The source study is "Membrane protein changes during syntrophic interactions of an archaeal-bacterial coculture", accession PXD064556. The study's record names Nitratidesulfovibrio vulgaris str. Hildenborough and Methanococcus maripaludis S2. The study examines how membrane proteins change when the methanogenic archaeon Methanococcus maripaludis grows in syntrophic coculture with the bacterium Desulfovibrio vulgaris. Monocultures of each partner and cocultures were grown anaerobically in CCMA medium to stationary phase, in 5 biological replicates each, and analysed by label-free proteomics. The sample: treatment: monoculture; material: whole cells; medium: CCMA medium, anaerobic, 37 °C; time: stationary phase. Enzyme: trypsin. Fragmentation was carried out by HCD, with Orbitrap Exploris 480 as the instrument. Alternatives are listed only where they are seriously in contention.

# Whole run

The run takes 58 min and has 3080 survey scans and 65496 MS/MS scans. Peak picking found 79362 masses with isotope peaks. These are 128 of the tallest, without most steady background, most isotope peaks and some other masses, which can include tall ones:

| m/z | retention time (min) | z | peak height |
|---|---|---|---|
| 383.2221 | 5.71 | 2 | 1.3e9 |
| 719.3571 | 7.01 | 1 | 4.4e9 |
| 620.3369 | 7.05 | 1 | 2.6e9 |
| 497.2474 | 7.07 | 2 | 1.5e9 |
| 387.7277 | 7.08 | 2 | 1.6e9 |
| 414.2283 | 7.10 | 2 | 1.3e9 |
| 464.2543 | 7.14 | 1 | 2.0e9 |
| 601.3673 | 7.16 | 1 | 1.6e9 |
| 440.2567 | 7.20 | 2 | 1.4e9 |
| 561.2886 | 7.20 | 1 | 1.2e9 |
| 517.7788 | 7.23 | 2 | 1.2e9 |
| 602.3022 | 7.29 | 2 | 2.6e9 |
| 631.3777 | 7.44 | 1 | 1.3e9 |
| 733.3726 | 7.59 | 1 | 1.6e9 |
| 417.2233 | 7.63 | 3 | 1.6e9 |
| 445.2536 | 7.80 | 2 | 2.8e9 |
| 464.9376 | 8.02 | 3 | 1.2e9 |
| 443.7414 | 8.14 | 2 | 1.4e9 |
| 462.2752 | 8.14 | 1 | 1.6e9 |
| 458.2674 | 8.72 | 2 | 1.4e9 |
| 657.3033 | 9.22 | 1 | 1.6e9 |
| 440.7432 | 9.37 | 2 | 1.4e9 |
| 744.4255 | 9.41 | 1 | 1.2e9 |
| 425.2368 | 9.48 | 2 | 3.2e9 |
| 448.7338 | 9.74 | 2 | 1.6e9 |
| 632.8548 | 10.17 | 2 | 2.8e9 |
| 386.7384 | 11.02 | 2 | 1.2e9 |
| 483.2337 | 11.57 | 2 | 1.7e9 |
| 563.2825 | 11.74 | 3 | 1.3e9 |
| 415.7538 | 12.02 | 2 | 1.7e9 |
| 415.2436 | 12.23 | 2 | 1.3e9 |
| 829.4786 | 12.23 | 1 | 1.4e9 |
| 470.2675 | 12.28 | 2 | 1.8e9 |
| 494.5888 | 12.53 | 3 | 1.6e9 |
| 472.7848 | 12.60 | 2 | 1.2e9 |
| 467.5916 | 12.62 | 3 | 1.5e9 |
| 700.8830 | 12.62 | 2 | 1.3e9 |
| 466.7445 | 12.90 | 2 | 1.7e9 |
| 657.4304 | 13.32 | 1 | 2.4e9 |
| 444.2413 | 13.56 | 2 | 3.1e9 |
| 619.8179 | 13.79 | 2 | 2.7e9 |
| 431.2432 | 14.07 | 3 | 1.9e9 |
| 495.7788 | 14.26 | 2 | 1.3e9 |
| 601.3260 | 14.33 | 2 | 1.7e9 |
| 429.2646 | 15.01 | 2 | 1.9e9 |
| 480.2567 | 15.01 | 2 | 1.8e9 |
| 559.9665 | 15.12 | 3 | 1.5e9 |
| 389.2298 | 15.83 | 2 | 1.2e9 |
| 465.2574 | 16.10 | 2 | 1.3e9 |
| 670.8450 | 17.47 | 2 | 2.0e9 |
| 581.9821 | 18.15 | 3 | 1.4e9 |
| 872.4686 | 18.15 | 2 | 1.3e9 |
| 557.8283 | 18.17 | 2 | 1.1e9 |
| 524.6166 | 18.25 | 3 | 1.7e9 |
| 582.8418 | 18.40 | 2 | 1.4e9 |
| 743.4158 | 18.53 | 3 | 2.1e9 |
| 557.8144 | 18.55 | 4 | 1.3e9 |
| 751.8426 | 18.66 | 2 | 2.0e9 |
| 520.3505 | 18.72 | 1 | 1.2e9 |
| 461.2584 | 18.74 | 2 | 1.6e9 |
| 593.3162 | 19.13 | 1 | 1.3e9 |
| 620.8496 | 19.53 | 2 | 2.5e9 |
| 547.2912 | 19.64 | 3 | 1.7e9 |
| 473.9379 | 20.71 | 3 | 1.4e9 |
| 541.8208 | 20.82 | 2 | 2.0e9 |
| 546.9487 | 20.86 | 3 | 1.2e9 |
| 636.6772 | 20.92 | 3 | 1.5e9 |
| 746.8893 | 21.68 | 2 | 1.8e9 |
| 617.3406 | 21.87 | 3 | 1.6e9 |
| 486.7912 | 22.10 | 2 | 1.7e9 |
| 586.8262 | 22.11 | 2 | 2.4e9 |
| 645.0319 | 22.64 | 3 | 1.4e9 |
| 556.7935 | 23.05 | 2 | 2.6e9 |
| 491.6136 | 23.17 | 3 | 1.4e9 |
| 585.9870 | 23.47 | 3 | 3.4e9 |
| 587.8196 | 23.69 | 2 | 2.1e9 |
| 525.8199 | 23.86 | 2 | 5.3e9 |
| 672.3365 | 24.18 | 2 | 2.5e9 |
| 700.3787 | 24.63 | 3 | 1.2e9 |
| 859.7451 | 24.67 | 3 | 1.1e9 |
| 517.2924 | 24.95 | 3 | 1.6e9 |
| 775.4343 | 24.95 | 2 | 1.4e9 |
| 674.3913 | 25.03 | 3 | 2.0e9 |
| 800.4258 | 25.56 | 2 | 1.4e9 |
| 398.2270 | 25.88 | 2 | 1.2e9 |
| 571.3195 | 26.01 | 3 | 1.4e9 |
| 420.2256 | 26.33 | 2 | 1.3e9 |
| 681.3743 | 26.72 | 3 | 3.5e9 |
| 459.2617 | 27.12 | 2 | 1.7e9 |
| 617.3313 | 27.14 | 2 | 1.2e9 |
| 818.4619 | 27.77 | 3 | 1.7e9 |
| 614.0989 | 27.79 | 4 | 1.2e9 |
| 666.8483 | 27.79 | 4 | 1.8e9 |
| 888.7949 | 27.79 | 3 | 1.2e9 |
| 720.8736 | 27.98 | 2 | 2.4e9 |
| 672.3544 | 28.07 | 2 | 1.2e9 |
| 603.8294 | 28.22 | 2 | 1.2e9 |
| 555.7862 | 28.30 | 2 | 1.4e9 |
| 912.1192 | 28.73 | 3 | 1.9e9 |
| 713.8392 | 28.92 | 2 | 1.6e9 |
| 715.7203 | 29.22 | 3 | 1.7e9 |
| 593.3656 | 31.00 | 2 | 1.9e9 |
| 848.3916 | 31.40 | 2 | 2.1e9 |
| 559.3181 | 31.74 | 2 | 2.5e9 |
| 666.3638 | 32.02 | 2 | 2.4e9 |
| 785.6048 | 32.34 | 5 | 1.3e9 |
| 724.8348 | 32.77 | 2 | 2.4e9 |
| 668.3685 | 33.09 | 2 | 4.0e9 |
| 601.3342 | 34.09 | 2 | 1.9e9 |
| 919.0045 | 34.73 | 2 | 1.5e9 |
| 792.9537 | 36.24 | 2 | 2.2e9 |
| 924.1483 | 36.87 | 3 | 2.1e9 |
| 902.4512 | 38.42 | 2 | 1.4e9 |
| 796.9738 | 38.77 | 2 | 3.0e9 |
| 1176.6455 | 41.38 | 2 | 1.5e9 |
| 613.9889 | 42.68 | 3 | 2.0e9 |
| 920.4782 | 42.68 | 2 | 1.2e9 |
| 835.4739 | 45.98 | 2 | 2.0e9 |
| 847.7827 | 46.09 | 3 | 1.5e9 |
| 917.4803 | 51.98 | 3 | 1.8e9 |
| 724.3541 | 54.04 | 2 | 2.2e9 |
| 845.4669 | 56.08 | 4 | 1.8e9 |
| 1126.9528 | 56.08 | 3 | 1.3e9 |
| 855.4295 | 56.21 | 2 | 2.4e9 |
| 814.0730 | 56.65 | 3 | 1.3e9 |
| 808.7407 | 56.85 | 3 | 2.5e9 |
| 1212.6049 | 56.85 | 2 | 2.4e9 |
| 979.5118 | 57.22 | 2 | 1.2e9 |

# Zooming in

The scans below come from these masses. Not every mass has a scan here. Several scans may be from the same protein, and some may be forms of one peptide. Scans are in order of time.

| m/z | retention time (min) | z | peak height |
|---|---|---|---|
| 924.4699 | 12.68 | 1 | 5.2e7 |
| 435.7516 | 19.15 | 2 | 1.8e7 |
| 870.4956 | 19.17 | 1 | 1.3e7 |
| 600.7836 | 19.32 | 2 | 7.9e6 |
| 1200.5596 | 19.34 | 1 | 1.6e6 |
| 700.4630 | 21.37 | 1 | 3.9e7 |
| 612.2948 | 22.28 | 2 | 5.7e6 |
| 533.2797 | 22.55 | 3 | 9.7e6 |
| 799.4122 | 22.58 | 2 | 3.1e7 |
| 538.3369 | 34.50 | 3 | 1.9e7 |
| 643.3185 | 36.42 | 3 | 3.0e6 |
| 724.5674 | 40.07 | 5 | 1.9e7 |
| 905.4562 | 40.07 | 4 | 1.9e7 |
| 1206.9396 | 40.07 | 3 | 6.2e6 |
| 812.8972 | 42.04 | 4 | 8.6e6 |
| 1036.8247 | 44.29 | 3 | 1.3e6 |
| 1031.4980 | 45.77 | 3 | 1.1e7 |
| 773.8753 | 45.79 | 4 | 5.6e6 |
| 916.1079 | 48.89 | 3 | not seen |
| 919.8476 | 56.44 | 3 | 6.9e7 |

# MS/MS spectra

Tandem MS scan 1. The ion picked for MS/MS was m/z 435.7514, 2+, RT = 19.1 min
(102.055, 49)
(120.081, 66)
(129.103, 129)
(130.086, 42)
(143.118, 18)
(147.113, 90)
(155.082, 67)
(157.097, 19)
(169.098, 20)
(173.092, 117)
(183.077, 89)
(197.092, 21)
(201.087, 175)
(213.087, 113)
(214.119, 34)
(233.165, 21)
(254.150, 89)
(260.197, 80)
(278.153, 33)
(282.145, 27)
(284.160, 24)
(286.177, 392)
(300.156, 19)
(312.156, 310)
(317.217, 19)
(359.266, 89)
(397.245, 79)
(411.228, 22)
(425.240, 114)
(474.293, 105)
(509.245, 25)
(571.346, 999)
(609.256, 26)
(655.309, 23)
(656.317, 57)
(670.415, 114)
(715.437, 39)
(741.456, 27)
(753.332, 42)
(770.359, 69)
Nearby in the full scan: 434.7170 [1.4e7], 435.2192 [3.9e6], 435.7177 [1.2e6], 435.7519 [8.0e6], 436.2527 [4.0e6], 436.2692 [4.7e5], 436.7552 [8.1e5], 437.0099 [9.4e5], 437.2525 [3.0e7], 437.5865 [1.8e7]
Peak annotations: y5 (571.346); y5++ (286.177); internal-VPD (312.156); b2 (201.087); y1-H2O (129.103); a2 (173.092); y6 (670.415); internal-PDVI (425.240); internal-PD (213.087); y4 (474.293); y1 (147.113); y3 (359.266); b2-H2O (183.077); y2 (260.197); a1 (102.055); y1-NH3 (130.086); y7 (741.456); b3-H2O (282.145); internal-VPDV (411.228); b3 (300.156)
First choice: EAVPDVIK [confident, 99%]

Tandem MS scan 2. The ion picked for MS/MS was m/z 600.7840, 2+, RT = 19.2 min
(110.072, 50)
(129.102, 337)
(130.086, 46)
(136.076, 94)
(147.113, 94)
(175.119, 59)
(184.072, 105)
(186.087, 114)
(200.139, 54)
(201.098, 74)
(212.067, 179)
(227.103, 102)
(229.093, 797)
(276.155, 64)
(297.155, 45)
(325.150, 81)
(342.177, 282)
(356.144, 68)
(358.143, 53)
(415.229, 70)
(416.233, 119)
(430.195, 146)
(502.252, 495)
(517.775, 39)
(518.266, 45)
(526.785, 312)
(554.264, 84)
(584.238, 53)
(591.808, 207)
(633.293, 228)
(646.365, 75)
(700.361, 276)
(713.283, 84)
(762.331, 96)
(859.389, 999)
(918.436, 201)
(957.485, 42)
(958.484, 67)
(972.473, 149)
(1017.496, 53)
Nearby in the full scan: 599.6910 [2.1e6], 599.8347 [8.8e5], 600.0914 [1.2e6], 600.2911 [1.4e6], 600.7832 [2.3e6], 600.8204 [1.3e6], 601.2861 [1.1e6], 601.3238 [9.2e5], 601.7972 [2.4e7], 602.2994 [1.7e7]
Peak annotations: y7 (859.389); b2 (229.093); y4 (502.252); y1-H2O (129.102); b3 (342.177); y5 (633.293); b2-NH3 (212.067); y8 (972.473); y7++ (430.195); internal-PE (227.103); y6 (762.331); y1 (147.113); internal-PEMPEE (713.283); b3-NH3 (325.150); a2 (201.098); internal-PEE (356.144); y2 (276.155); internal-PEM (358.143); internal-PEMPE (584.238); y1-NH3 (130.086)
First choice: NNLPEMPEEK [confident, 99%]

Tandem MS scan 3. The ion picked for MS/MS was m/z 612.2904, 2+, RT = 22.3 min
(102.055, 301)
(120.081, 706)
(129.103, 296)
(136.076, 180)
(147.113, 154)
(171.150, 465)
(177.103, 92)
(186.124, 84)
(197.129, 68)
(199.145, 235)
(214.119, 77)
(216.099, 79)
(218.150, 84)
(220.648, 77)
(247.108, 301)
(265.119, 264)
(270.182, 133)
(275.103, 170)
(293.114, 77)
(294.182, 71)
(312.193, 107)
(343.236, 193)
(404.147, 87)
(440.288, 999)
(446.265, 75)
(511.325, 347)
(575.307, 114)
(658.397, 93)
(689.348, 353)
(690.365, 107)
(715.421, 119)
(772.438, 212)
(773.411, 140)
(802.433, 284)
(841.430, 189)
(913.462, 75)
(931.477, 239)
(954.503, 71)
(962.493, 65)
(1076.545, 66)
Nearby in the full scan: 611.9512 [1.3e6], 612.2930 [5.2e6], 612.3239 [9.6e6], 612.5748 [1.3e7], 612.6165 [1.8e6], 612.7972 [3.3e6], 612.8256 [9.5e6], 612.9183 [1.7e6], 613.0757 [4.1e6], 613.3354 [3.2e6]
Peak annotations: y6 (689.348); a1 (102.055); y1-H2O (129.103); y7 (802.433); a2 (265.119); y8 (931.477); imm Y (136.076); b2-H2O (275.103); y1 (147.113); y5 (575.307); b3-H2O (404.147); y2 (218.150); b2 (293.114); y4 (446.265); y8-H2O (913.462)
First choice: EYELNEDLAK [fairly confident, 90%]
Likely also present: VVAEKYGKDAVNVGDEGGFAPPVK [z=4] - b2 (199.145); b3 (270.182); y3 (343.236); y4 (440.288); y5 (511.325); y6 (658.397); y7 (715.421); y8 (772.438)

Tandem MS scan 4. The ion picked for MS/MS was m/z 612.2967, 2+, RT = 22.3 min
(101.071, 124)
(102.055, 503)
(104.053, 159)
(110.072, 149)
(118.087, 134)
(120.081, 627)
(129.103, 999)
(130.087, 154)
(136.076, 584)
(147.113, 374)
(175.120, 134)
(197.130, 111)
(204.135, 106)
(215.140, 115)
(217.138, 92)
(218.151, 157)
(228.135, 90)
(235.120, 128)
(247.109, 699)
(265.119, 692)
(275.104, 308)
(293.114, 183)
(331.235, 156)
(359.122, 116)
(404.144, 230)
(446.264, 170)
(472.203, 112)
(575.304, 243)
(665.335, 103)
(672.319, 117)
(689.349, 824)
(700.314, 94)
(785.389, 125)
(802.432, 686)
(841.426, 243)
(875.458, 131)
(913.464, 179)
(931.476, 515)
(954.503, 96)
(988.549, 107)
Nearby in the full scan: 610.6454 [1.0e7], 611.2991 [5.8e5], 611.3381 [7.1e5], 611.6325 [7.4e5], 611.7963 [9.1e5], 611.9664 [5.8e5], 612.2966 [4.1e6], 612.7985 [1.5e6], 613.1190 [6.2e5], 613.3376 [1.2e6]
Same precursor as scan 3 and at about the same time. The peaks in common include that scan's b2, y1, y2, y4, y5, y6, y7 and y8.
Peak annotations: y1-H2O (129.103); y6 (689.349); a2 (265.119); y7 (802.432); imm Y (136.076); y8 (931.476); a1 (102.055); y1 (147.113); b2-H2O (275.104); y5 (575.304); b3-H2O (404.144); b2 (293.114); y8-H2O (913.464); y4 (446.264); y2 (218.151); y3 (331.235); y1-NH3 (130.087); y6-NH3 (672.319); internal-NED (359.122); internal-LNED (472.203); internal-LN (228.135)
First choice: EYELNEDLAK [confident, 99%]

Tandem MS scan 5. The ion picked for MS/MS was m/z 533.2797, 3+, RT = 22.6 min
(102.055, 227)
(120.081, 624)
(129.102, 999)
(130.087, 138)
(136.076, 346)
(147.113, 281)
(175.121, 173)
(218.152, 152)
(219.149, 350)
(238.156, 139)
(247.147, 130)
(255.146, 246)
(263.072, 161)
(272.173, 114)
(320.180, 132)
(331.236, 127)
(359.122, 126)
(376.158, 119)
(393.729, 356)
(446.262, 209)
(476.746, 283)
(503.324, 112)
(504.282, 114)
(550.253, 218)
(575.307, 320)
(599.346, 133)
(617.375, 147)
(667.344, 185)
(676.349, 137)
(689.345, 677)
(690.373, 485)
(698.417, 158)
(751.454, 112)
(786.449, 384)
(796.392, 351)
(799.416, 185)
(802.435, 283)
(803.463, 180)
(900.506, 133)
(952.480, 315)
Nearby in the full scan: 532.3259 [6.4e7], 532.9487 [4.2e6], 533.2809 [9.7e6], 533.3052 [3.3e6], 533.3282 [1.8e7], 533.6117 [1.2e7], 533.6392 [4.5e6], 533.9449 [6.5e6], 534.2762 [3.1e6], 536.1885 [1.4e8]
Compared with scan 4, the neutral mass is about 374.24 Da heavier. Shared peaks include scan 4's y1, y2, y3, y4, y5, y6 and y7. Moved by the same mass: scan 4's b2 to 667.344 (b5 here).
Peak annotations: y1-H2O (129.102); y6 (689.345); imm F (120.081); b6 (796.392); a2 (219.149); imm Y (136.076); y5 (575.307); y7 (802.435); y1 (147.113); imm E (102.055); internal-KEYE (550.253); y4 (446.262); p++ (799.416); b5 (667.344); y2 (218.152); y1-NH3 (130.087); y11++ (676.349); b2 (247.147); y3 (331.236); internal-NED (359.122); b4 (504.282)
First choice: FVKEYELNEDLAK [confident, 99%]

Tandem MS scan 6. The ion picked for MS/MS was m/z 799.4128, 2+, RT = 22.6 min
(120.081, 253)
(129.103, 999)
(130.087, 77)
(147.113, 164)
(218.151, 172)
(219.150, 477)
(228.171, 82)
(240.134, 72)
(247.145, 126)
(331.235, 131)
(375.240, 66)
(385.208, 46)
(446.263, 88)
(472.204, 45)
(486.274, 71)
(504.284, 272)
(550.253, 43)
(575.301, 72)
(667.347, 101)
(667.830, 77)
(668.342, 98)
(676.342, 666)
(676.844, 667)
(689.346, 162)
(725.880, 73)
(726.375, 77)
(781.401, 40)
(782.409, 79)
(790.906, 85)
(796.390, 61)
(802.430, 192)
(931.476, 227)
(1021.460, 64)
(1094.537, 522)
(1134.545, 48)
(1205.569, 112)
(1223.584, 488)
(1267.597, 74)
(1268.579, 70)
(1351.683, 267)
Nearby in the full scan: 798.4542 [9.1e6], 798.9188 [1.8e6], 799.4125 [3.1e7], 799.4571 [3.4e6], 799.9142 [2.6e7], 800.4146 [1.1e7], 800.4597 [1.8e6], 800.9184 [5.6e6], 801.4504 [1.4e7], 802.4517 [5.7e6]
Same neutral mass as scan 5, in a different charge state and at about the same time. Shared peaks include that scan's y1, y2, y3, y4, y5, y6, y7 and y11++.
Peak annotations: y1-H2O (129.103); y11++ iso1 (676.844); y11++ (676.342); y9 (1094.537); y10 (1223.584); a2 (219.150); b4 (504.284); y11 (1351.683); imm F (120.081); y8 (931.476); y7 (802.430); y2 (218.151); y1 (147.113); y6 (689.346); y3 (331.235); b2 (247.145); y10-H2O (1205.569); b5 (667.347); y4 (446.263); internal-VK (228.171); y11-NH3++ (667.830); y12++ iso1 (726.375); y1-NH3 (130.087); b10 (1267.597); y12++ (725.880); y5 (575.301); b4-H2O (486.274); b3 (375.240); b6 (796.390); b9-H2O (1134.545); internal-LNED (472.204); internal-KEYE (550.253)
First choice: FVKEYELNEDLAK [confident, 99%]

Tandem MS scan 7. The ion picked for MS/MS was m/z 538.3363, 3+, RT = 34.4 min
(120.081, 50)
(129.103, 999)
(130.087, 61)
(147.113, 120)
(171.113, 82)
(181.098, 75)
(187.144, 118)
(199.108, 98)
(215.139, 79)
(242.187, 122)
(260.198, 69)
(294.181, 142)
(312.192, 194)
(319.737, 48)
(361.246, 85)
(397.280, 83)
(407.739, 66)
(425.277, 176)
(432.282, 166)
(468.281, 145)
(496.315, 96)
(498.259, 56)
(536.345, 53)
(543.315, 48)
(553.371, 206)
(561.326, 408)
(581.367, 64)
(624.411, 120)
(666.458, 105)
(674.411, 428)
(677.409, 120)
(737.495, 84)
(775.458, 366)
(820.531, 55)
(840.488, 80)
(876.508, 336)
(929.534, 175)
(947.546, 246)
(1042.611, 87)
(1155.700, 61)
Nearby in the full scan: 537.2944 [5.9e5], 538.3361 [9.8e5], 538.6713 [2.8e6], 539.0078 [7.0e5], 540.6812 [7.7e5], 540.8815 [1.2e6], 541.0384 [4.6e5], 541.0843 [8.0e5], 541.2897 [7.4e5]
Peak annotations: y1-H2O (129.103); y6 (674.411); y5 (561.326); y7 (775.458); y8 (876.508); y9 (947.546); b5 (553.371); internal-PTL (312.192); internal-PTLI (425.277); y9-H2O (929.534); y4 (432.282); internal-PTL-H2O (294.181); b2 (242.187); y1 (147.113); b13++ (677.409); internal-TL-CO (187.144); b6 (666.458); internal-PT (199.108); internal-PTLIA (496.315); y10-H2O (1042.611); y3 (361.246); b7 (737.495); internal-PT-CO (171.113); internal-TL (215.139); internal-PT-H2O (181.098); y2 (260.198); y11-H2O (1155.700); y1-NH3 (130.087); b8-H2O (820.531); b5-NH3 (536.345); y5-H2O (543.315)
First choice: IKPTLIATTLEATIK [tentative, 50%]; alternatively IKPTLIATTLEATLK [tentative, 50%]
The sequence fits with Ile and with Leu.

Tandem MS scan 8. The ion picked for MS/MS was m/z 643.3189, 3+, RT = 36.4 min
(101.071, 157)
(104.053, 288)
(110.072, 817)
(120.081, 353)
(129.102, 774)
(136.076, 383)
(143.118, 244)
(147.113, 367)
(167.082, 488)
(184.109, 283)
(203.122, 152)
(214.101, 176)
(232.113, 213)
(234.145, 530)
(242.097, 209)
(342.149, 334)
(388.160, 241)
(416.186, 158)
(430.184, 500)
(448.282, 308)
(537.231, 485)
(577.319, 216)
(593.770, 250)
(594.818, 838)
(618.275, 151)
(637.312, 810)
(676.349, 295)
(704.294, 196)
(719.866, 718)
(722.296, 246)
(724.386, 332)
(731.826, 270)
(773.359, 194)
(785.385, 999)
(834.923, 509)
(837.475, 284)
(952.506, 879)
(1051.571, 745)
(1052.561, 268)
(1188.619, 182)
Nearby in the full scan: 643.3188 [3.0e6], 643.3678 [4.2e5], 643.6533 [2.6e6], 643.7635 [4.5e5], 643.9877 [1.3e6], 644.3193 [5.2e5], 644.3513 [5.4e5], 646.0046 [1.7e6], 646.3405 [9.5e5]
Peak annotations: y13++ (785.385); y8 (952.506); y10++ (594.818); imm H (110.072); p-H2O+++ (637.312); y1-H2O (129.102); y9 (1051.571); y12++ (719.866); y2 (234.145); y14++ (834.923); b7-H2O++ (430.184); b9-H2O++ (537.231); imm Y (136.076); y1 (147.113); imm F (120.081); b3-NH3 (342.149); y6 (724.386); y4 (448.282); y11++ (676.349); imm M (104.053); y7 (837.475); b12-H2O++ (731.826); b10-H2O++ (593.770); b6-H2O (722.296); internal-SYH (388.160); y5 (577.319); a2 (232.113); b2-H2O (242.097); y10 (1188.619); a1 (101.071)
First choice: QMVMSYHVDLFETLSK [confident, 99%]

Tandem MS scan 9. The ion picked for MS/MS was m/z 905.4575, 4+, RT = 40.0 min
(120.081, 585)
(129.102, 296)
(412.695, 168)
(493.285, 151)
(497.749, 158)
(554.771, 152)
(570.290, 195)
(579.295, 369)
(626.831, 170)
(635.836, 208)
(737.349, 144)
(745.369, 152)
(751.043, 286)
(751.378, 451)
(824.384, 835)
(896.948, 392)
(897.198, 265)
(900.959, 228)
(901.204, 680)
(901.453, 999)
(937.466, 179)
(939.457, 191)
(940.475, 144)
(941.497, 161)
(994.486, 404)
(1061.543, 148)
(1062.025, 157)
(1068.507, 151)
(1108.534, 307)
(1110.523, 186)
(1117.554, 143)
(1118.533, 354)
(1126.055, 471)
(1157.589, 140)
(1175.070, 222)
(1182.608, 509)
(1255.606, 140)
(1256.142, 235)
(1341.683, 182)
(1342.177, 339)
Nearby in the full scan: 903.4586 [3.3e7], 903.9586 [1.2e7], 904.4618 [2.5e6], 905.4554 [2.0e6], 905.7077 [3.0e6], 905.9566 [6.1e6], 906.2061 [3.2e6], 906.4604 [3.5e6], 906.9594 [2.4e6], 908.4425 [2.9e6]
Peak annotations: p-NH3++++ iso1 (901.453); y7 (824.384); p-NH3++++ (901.204); imm F (120.081); b20++ (1182.608); b19++ (1126.055); b19+++ iso1 (751.378); y9 (994.486); b10++ (579.295); y19++ (1118.533); b23++ iso1 (1342.177); y10 (1108.534); y1-H2O (129.102); b19+++ (751.043); b21++ (1256.142); p-H2O++++ (900.959); y20++ (1175.070); b11++ (635.836); b10-H2O++ (570.290); b23++ (1341.683); y8 (937.466); b11-H2O++ (626.831); y7++ (412.695); b8 (941.497); y9++ (497.749); y10++ (554.771); y4 (493.285); b18++ (1061.543); y6 (737.349); b16++ (940.475); b19-NH3++ (1117.554); y11 (1255.606); b10 (1157.589)
First choice: EIKREGLDTDLLTEEHLEELFNGLSEDKMSK [fairly confident, 90%]

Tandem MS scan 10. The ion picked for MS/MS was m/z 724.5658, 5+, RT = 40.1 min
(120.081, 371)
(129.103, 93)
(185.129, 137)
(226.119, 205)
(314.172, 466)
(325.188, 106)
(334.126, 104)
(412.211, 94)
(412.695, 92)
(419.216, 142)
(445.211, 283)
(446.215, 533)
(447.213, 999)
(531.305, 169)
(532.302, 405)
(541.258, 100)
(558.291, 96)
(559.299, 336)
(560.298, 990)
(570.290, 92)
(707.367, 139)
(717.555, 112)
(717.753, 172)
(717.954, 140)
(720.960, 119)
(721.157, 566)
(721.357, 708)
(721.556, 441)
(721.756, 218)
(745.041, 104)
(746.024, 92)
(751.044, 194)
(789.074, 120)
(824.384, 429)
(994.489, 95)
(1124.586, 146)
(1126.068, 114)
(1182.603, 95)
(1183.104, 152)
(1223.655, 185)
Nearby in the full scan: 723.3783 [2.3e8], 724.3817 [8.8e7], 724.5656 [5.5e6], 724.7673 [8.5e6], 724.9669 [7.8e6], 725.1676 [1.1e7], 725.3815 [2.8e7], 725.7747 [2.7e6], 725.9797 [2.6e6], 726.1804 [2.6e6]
The same neutral mass as scan 9, at another charge and at about the same time. Shared peaks include scan 9's b19++, b19+++, b20++, y7, y7++ and y9.
Peak annotations: p-NH3^5 iso1 (721.357); p-NH3^5 (721.157); p-NH3^5 iso2 (721.556); y7 (824.384); imm F (120.081); p-NH3^5 iso3 (721.756); b19+++ (751.044); b20++ iso1 (1183.104); p-H2O^5 (720.960); b19++ (1126.068); b20++ (1182.603); y9 (994.489); y1-H2O (129.103); b10-H2O++ (570.290); y19+++ (746.024); y7++ (412.695)
First choice: EIKREGLDTDLLTEEHLEELFNGLSEDKMSK [tentative, 60%]

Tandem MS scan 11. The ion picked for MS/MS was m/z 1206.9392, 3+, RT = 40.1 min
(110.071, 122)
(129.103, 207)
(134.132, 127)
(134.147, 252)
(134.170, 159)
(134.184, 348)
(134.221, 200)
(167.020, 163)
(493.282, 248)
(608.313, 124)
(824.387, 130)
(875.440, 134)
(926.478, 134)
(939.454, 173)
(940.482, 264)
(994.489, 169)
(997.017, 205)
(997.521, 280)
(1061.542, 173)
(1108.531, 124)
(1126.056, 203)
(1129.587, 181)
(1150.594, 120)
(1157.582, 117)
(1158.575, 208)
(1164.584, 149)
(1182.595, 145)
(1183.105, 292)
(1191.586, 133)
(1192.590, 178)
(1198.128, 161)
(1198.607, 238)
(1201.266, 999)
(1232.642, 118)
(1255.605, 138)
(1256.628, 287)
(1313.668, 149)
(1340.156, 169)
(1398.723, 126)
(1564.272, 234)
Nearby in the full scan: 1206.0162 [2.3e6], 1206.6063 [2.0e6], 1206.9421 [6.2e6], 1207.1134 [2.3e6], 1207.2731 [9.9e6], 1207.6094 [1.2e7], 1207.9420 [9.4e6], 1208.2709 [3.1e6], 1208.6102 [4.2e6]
The same neutral mass as scan 9, at another charge and at about the same time. Recurring here: that scan's b18++, b19++, b20++, y4, y7, y9, y10 and y11.
Peak annotations: p-NH3+++ (1201.266); b20++ iso1 (1183.105); b17++ iso1 (997.521); b16++ (940.482); y4 (493.282); y1-H2O (129.103); b17++ (997.017); b19++ (1126.056); a10 (1129.587); b18++ (1061.542); y9 (994.489); b20++ (1182.595); y11 (1255.605); y7 (824.387); y10 (1108.531); y5 (608.313); imm H (110.071); b10 (1157.582)
First choice: EIKREGLDTDLLTEEHLEELFNGLSEDKMSK [fairly confident, 90%]

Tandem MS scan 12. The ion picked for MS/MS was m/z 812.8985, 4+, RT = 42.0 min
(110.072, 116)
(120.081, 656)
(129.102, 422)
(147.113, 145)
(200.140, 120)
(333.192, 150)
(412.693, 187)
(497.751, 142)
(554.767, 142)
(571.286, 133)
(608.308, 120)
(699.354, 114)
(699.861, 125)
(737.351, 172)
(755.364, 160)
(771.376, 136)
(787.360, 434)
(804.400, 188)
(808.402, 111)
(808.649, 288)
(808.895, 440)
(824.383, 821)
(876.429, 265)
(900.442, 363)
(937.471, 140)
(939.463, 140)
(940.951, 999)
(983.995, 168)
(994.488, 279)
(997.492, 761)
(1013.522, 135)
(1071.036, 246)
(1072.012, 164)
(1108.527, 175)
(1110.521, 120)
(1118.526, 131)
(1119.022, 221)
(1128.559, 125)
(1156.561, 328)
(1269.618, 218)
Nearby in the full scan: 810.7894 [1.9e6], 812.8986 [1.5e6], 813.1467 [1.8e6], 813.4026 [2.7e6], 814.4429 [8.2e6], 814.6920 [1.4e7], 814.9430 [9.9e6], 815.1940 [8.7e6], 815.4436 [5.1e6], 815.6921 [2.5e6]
Relative to scan 11, the neutral mass is about 370.23 Da lighter. Recurring here: that scan's y5, y7, y9 and y10. Moved by the same mass, divided by the ion's charge: scan 11's b10 to 787.360 (b7 here), b16++ to 755.364 (b13++ here), b18++ to 876.429 (b15++ here), b19++ to 940.951 (b16++ here), b20++ to 997.492 (b17++ here).
Peak annotations: b16++ (940.951); y7 (824.383); b17++ (997.492); imm F (120.081); p-NH3++++ iso1 (808.895); b7 (787.360); y1-H2O (129.102); b8 (900.442); b20++ (1156.561); p-NH3++++ (808.649); y9 (994.488); b15++ (876.429); b18++ (1071.036); y19++ iso1 (1119.022); y7++ (412.693); y10 (1108.527); y6 (737.351); b13++ (755.364); y1 (147.113); y10++ (554.767); y9++ (497.751); y8 (937.471); b20+++ (771.376); b9 (1013.522); b5 (571.286); y19++ (1118.526); y5 (608.308); imm H (110.072); p-H2O++++ (808.402)
First choice: REGLDTDLLTEEHLEELFNGLSEDKMSK [confident, 99%]

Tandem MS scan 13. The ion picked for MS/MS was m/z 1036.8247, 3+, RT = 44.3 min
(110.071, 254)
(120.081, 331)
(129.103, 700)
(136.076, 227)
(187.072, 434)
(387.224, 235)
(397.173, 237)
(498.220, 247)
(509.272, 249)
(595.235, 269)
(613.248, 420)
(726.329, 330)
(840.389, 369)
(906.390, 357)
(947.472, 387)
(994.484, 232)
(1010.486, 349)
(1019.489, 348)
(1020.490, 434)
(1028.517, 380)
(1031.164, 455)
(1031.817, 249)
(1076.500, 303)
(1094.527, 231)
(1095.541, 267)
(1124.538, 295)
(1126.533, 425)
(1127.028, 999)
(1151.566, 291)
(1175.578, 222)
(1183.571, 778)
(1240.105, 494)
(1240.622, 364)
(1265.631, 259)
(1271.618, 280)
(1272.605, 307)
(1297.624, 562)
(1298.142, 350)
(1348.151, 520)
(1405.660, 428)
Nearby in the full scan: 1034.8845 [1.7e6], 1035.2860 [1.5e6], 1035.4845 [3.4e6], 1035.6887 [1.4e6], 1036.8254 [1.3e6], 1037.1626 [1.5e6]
Peak annotations: y19++ iso1 (1127.028); y1-H2O (129.103); p-NH3+++ (1031.164); b2 (187.072); y19++ (1126.533); b6-H2O (613.248); y7 (840.389); y9 (1010.486); imm F (120.081); b7-H2O (726.329); y10 (1124.538); y11 (1271.618); imm H (110.071); y4 (509.272); b5-H2O (498.220); b4-H2O (397.173); y19-CH4SO++ (1094.527)
First choice: EGLDTDLLTEEHLEELFNGLSEDKM(+15.99)SK [fairly confident, 90%]

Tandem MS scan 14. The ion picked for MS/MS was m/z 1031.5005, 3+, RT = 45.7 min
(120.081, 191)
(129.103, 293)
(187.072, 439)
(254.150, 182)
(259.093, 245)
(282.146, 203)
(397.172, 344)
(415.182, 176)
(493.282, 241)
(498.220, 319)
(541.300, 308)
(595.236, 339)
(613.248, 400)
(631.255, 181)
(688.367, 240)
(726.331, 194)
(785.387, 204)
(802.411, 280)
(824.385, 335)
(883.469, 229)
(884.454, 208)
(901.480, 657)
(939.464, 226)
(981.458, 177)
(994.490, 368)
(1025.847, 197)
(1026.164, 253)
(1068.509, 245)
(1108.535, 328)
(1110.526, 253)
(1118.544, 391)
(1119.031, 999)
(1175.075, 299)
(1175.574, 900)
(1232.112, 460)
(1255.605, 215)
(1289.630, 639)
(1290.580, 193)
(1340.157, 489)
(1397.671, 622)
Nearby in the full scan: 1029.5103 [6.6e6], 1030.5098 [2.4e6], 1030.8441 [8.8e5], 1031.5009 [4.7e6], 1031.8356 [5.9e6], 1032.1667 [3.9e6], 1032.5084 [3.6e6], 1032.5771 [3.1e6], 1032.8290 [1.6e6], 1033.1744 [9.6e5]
Compared with scan 12, this peptide measures about 156.09 Da lighter. Shared peaks include scan 12's y7, y9 and y10.
Peak annotations: b2 (187.072); b6-H2O (613.248); y9 (994.490); b4-H2O (397.172); y7 (824.385); y10 (1108.535); b5-H2O (498.220); y20++ (1175.075); y1-H2O (129.103); y4 (493.282); y11 (1255.605); b3-H2O (282.146); b7-H2O (726.331); imm F (120.081); b6 (631.255); b4 (415.182)
First choice: EGLDTDLLTEEHLEELFNGLSEDKMSK [fairly confident, 90%]

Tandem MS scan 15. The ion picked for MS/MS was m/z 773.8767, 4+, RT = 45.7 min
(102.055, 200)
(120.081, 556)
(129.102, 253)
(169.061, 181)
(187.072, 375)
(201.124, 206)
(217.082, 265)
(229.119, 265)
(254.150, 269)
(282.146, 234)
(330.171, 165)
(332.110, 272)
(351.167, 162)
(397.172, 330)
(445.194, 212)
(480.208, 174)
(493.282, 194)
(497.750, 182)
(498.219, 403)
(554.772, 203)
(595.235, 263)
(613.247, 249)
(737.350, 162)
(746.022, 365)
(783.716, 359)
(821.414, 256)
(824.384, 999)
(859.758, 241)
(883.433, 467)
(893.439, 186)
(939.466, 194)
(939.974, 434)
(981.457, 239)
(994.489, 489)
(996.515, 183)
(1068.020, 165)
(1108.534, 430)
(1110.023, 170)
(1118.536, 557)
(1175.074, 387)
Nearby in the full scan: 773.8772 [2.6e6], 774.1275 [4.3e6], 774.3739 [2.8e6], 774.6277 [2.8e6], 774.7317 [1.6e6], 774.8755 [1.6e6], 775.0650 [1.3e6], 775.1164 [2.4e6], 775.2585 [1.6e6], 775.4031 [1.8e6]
The same neutral mass as scan 14, at another charge and at about the same time. Shared peaks include that scan's b2, y4, y7, y9, y10 and y20++.
Peak annotations: y7 (824.384); y19++ (1118.536); imm F (120.081); y9 (994.489); y10 (1108.534); b5-H2O (498.219); y20++ (1175.074); b2 (187.072); y19+++ (746.022); y20+++ (783.716); b4-H2O (397.172); internal-DTD (332.110); internal-DT (217.082); internal-LD (229.119); y21+++ (821.414); y1-H2O (129.102); b6-H2O (613.247); y22+++ (859.758); b3-H2O (282.146); internal-LDTD (445.194); internal-LS (201.124); y10++ (554.772); a1 (102.055); y4 (493.282); y23+++ (893.439); y9++ (497.750); b2-H2O (169.061); y19-NH3++ (1110.023); y6 (737.350)
First choice: EGLDTDLLTEEHLEELFNGLSEDKMSK [fairly confident, 90%]

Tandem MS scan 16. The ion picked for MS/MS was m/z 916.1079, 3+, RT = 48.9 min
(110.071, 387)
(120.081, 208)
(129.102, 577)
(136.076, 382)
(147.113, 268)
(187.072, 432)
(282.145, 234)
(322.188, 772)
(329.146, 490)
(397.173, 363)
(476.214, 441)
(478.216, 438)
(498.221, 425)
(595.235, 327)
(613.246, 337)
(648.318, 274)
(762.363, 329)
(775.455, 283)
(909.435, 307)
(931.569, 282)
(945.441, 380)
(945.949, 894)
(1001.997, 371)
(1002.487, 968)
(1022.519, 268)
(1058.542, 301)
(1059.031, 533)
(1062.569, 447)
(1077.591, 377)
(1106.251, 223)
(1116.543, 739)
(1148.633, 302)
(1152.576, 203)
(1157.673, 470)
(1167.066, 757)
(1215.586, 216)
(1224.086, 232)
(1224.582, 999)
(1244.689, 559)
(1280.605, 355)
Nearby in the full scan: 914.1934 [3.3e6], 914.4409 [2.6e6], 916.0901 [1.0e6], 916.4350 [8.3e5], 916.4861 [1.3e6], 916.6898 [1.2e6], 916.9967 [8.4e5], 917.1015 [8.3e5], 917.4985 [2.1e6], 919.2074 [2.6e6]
Relative to scan 15, the neutral mass is about 346.18 Da lighter. The peaks in common include scan 15's b2. Moved by the same mass, divided by the ion's charge: that scan's y7 to 478.216 (y4 here), y9 to 648.318 (y6 here), y10 to 762.363 (y7 here), y19++ to 945.441 (y16++ here), y20++ to 1001.997 (y17++ here).
Peak annotations: y1-H2O (129.102); y4 (478.216); b2 (187.072); b5-H2O (498.221); imm H (110.071); y16++ (945.441); y17++ (1001.997); b4-H2O (397.173); y11 (1280.605); b6-H2O (613.246); y7 (762.363); y8 (909.435); y18++ (1058.542); y6 (648.318); y1 (147.113); y9 (1022.519); b3-H2O (282.145); y21++ (1224.086); y21-NH3++ (1215.586); imm F (120.081)
First choice: EGLDTDLLTEEHLEELFNGLSEDK [confident, 99%]

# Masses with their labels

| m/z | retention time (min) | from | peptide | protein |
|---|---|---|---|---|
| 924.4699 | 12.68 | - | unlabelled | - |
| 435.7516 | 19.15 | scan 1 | EAVPDVIK | gatE |
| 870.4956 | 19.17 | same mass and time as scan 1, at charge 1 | EAVPDVIK | gatE |
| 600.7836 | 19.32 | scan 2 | NNLPEMPEEK | gatE |
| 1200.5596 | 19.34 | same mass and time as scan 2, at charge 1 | NNLPEMPEEK | gatE |
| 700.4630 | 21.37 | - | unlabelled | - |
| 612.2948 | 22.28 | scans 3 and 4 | EYELNEDLAK | gatE |
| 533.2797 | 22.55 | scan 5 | FVKEYELNEDLAK | gatE |
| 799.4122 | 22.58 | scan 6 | FVKEYELNEDLAK | gatE |
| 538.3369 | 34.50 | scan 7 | IKPTLIATTLEATIK (I or L uncertain) | gatE |
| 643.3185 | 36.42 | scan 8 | QMVMSYHVDLFETLSK | gatE |
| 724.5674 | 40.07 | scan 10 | EIKREGLDTDLLTEEHLEELFNGLSEDKMSK (uncertain) | gatE, if the peptide is right |
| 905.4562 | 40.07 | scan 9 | EIKREGLDTDLLTEEHLEELFNGLSEDKMSK | gatE |
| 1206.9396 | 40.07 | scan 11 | EIKREGLDTDLLTEEHLEELFNGLSEDKMSK | gatE |
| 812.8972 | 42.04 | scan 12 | REGLDTDLLTEEHLEELFNGLSEDKMSK | gatE |
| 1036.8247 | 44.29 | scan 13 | EGLDTDLLTEEHLEELFNGLSEDKM(+15.99)SK | gatE |
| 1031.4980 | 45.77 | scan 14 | EGLDTDLLTEEHLEELFNGLSEDKMSK | gatE |
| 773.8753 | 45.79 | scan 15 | EGLDTDLLTEEHLEELFNGLSEDKMSK | gatE |
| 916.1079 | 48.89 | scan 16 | EGLDTDLLTEEHLEELFNGLSEDK | gatE |
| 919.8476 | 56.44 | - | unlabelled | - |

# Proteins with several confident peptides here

- Scans 1, 2, 3, 4, 5, 6, 7, 8, 9, 11, 12, 13, 14, 15 and 16: 10 peptides of Glutamyl-tRNA(Gln) amidotransferase subunit E (gatE, Q6LXT2). These scans cover residues 449-458, 462-490 and 495-548 of its 631 residues. Scan 10 may belong here too.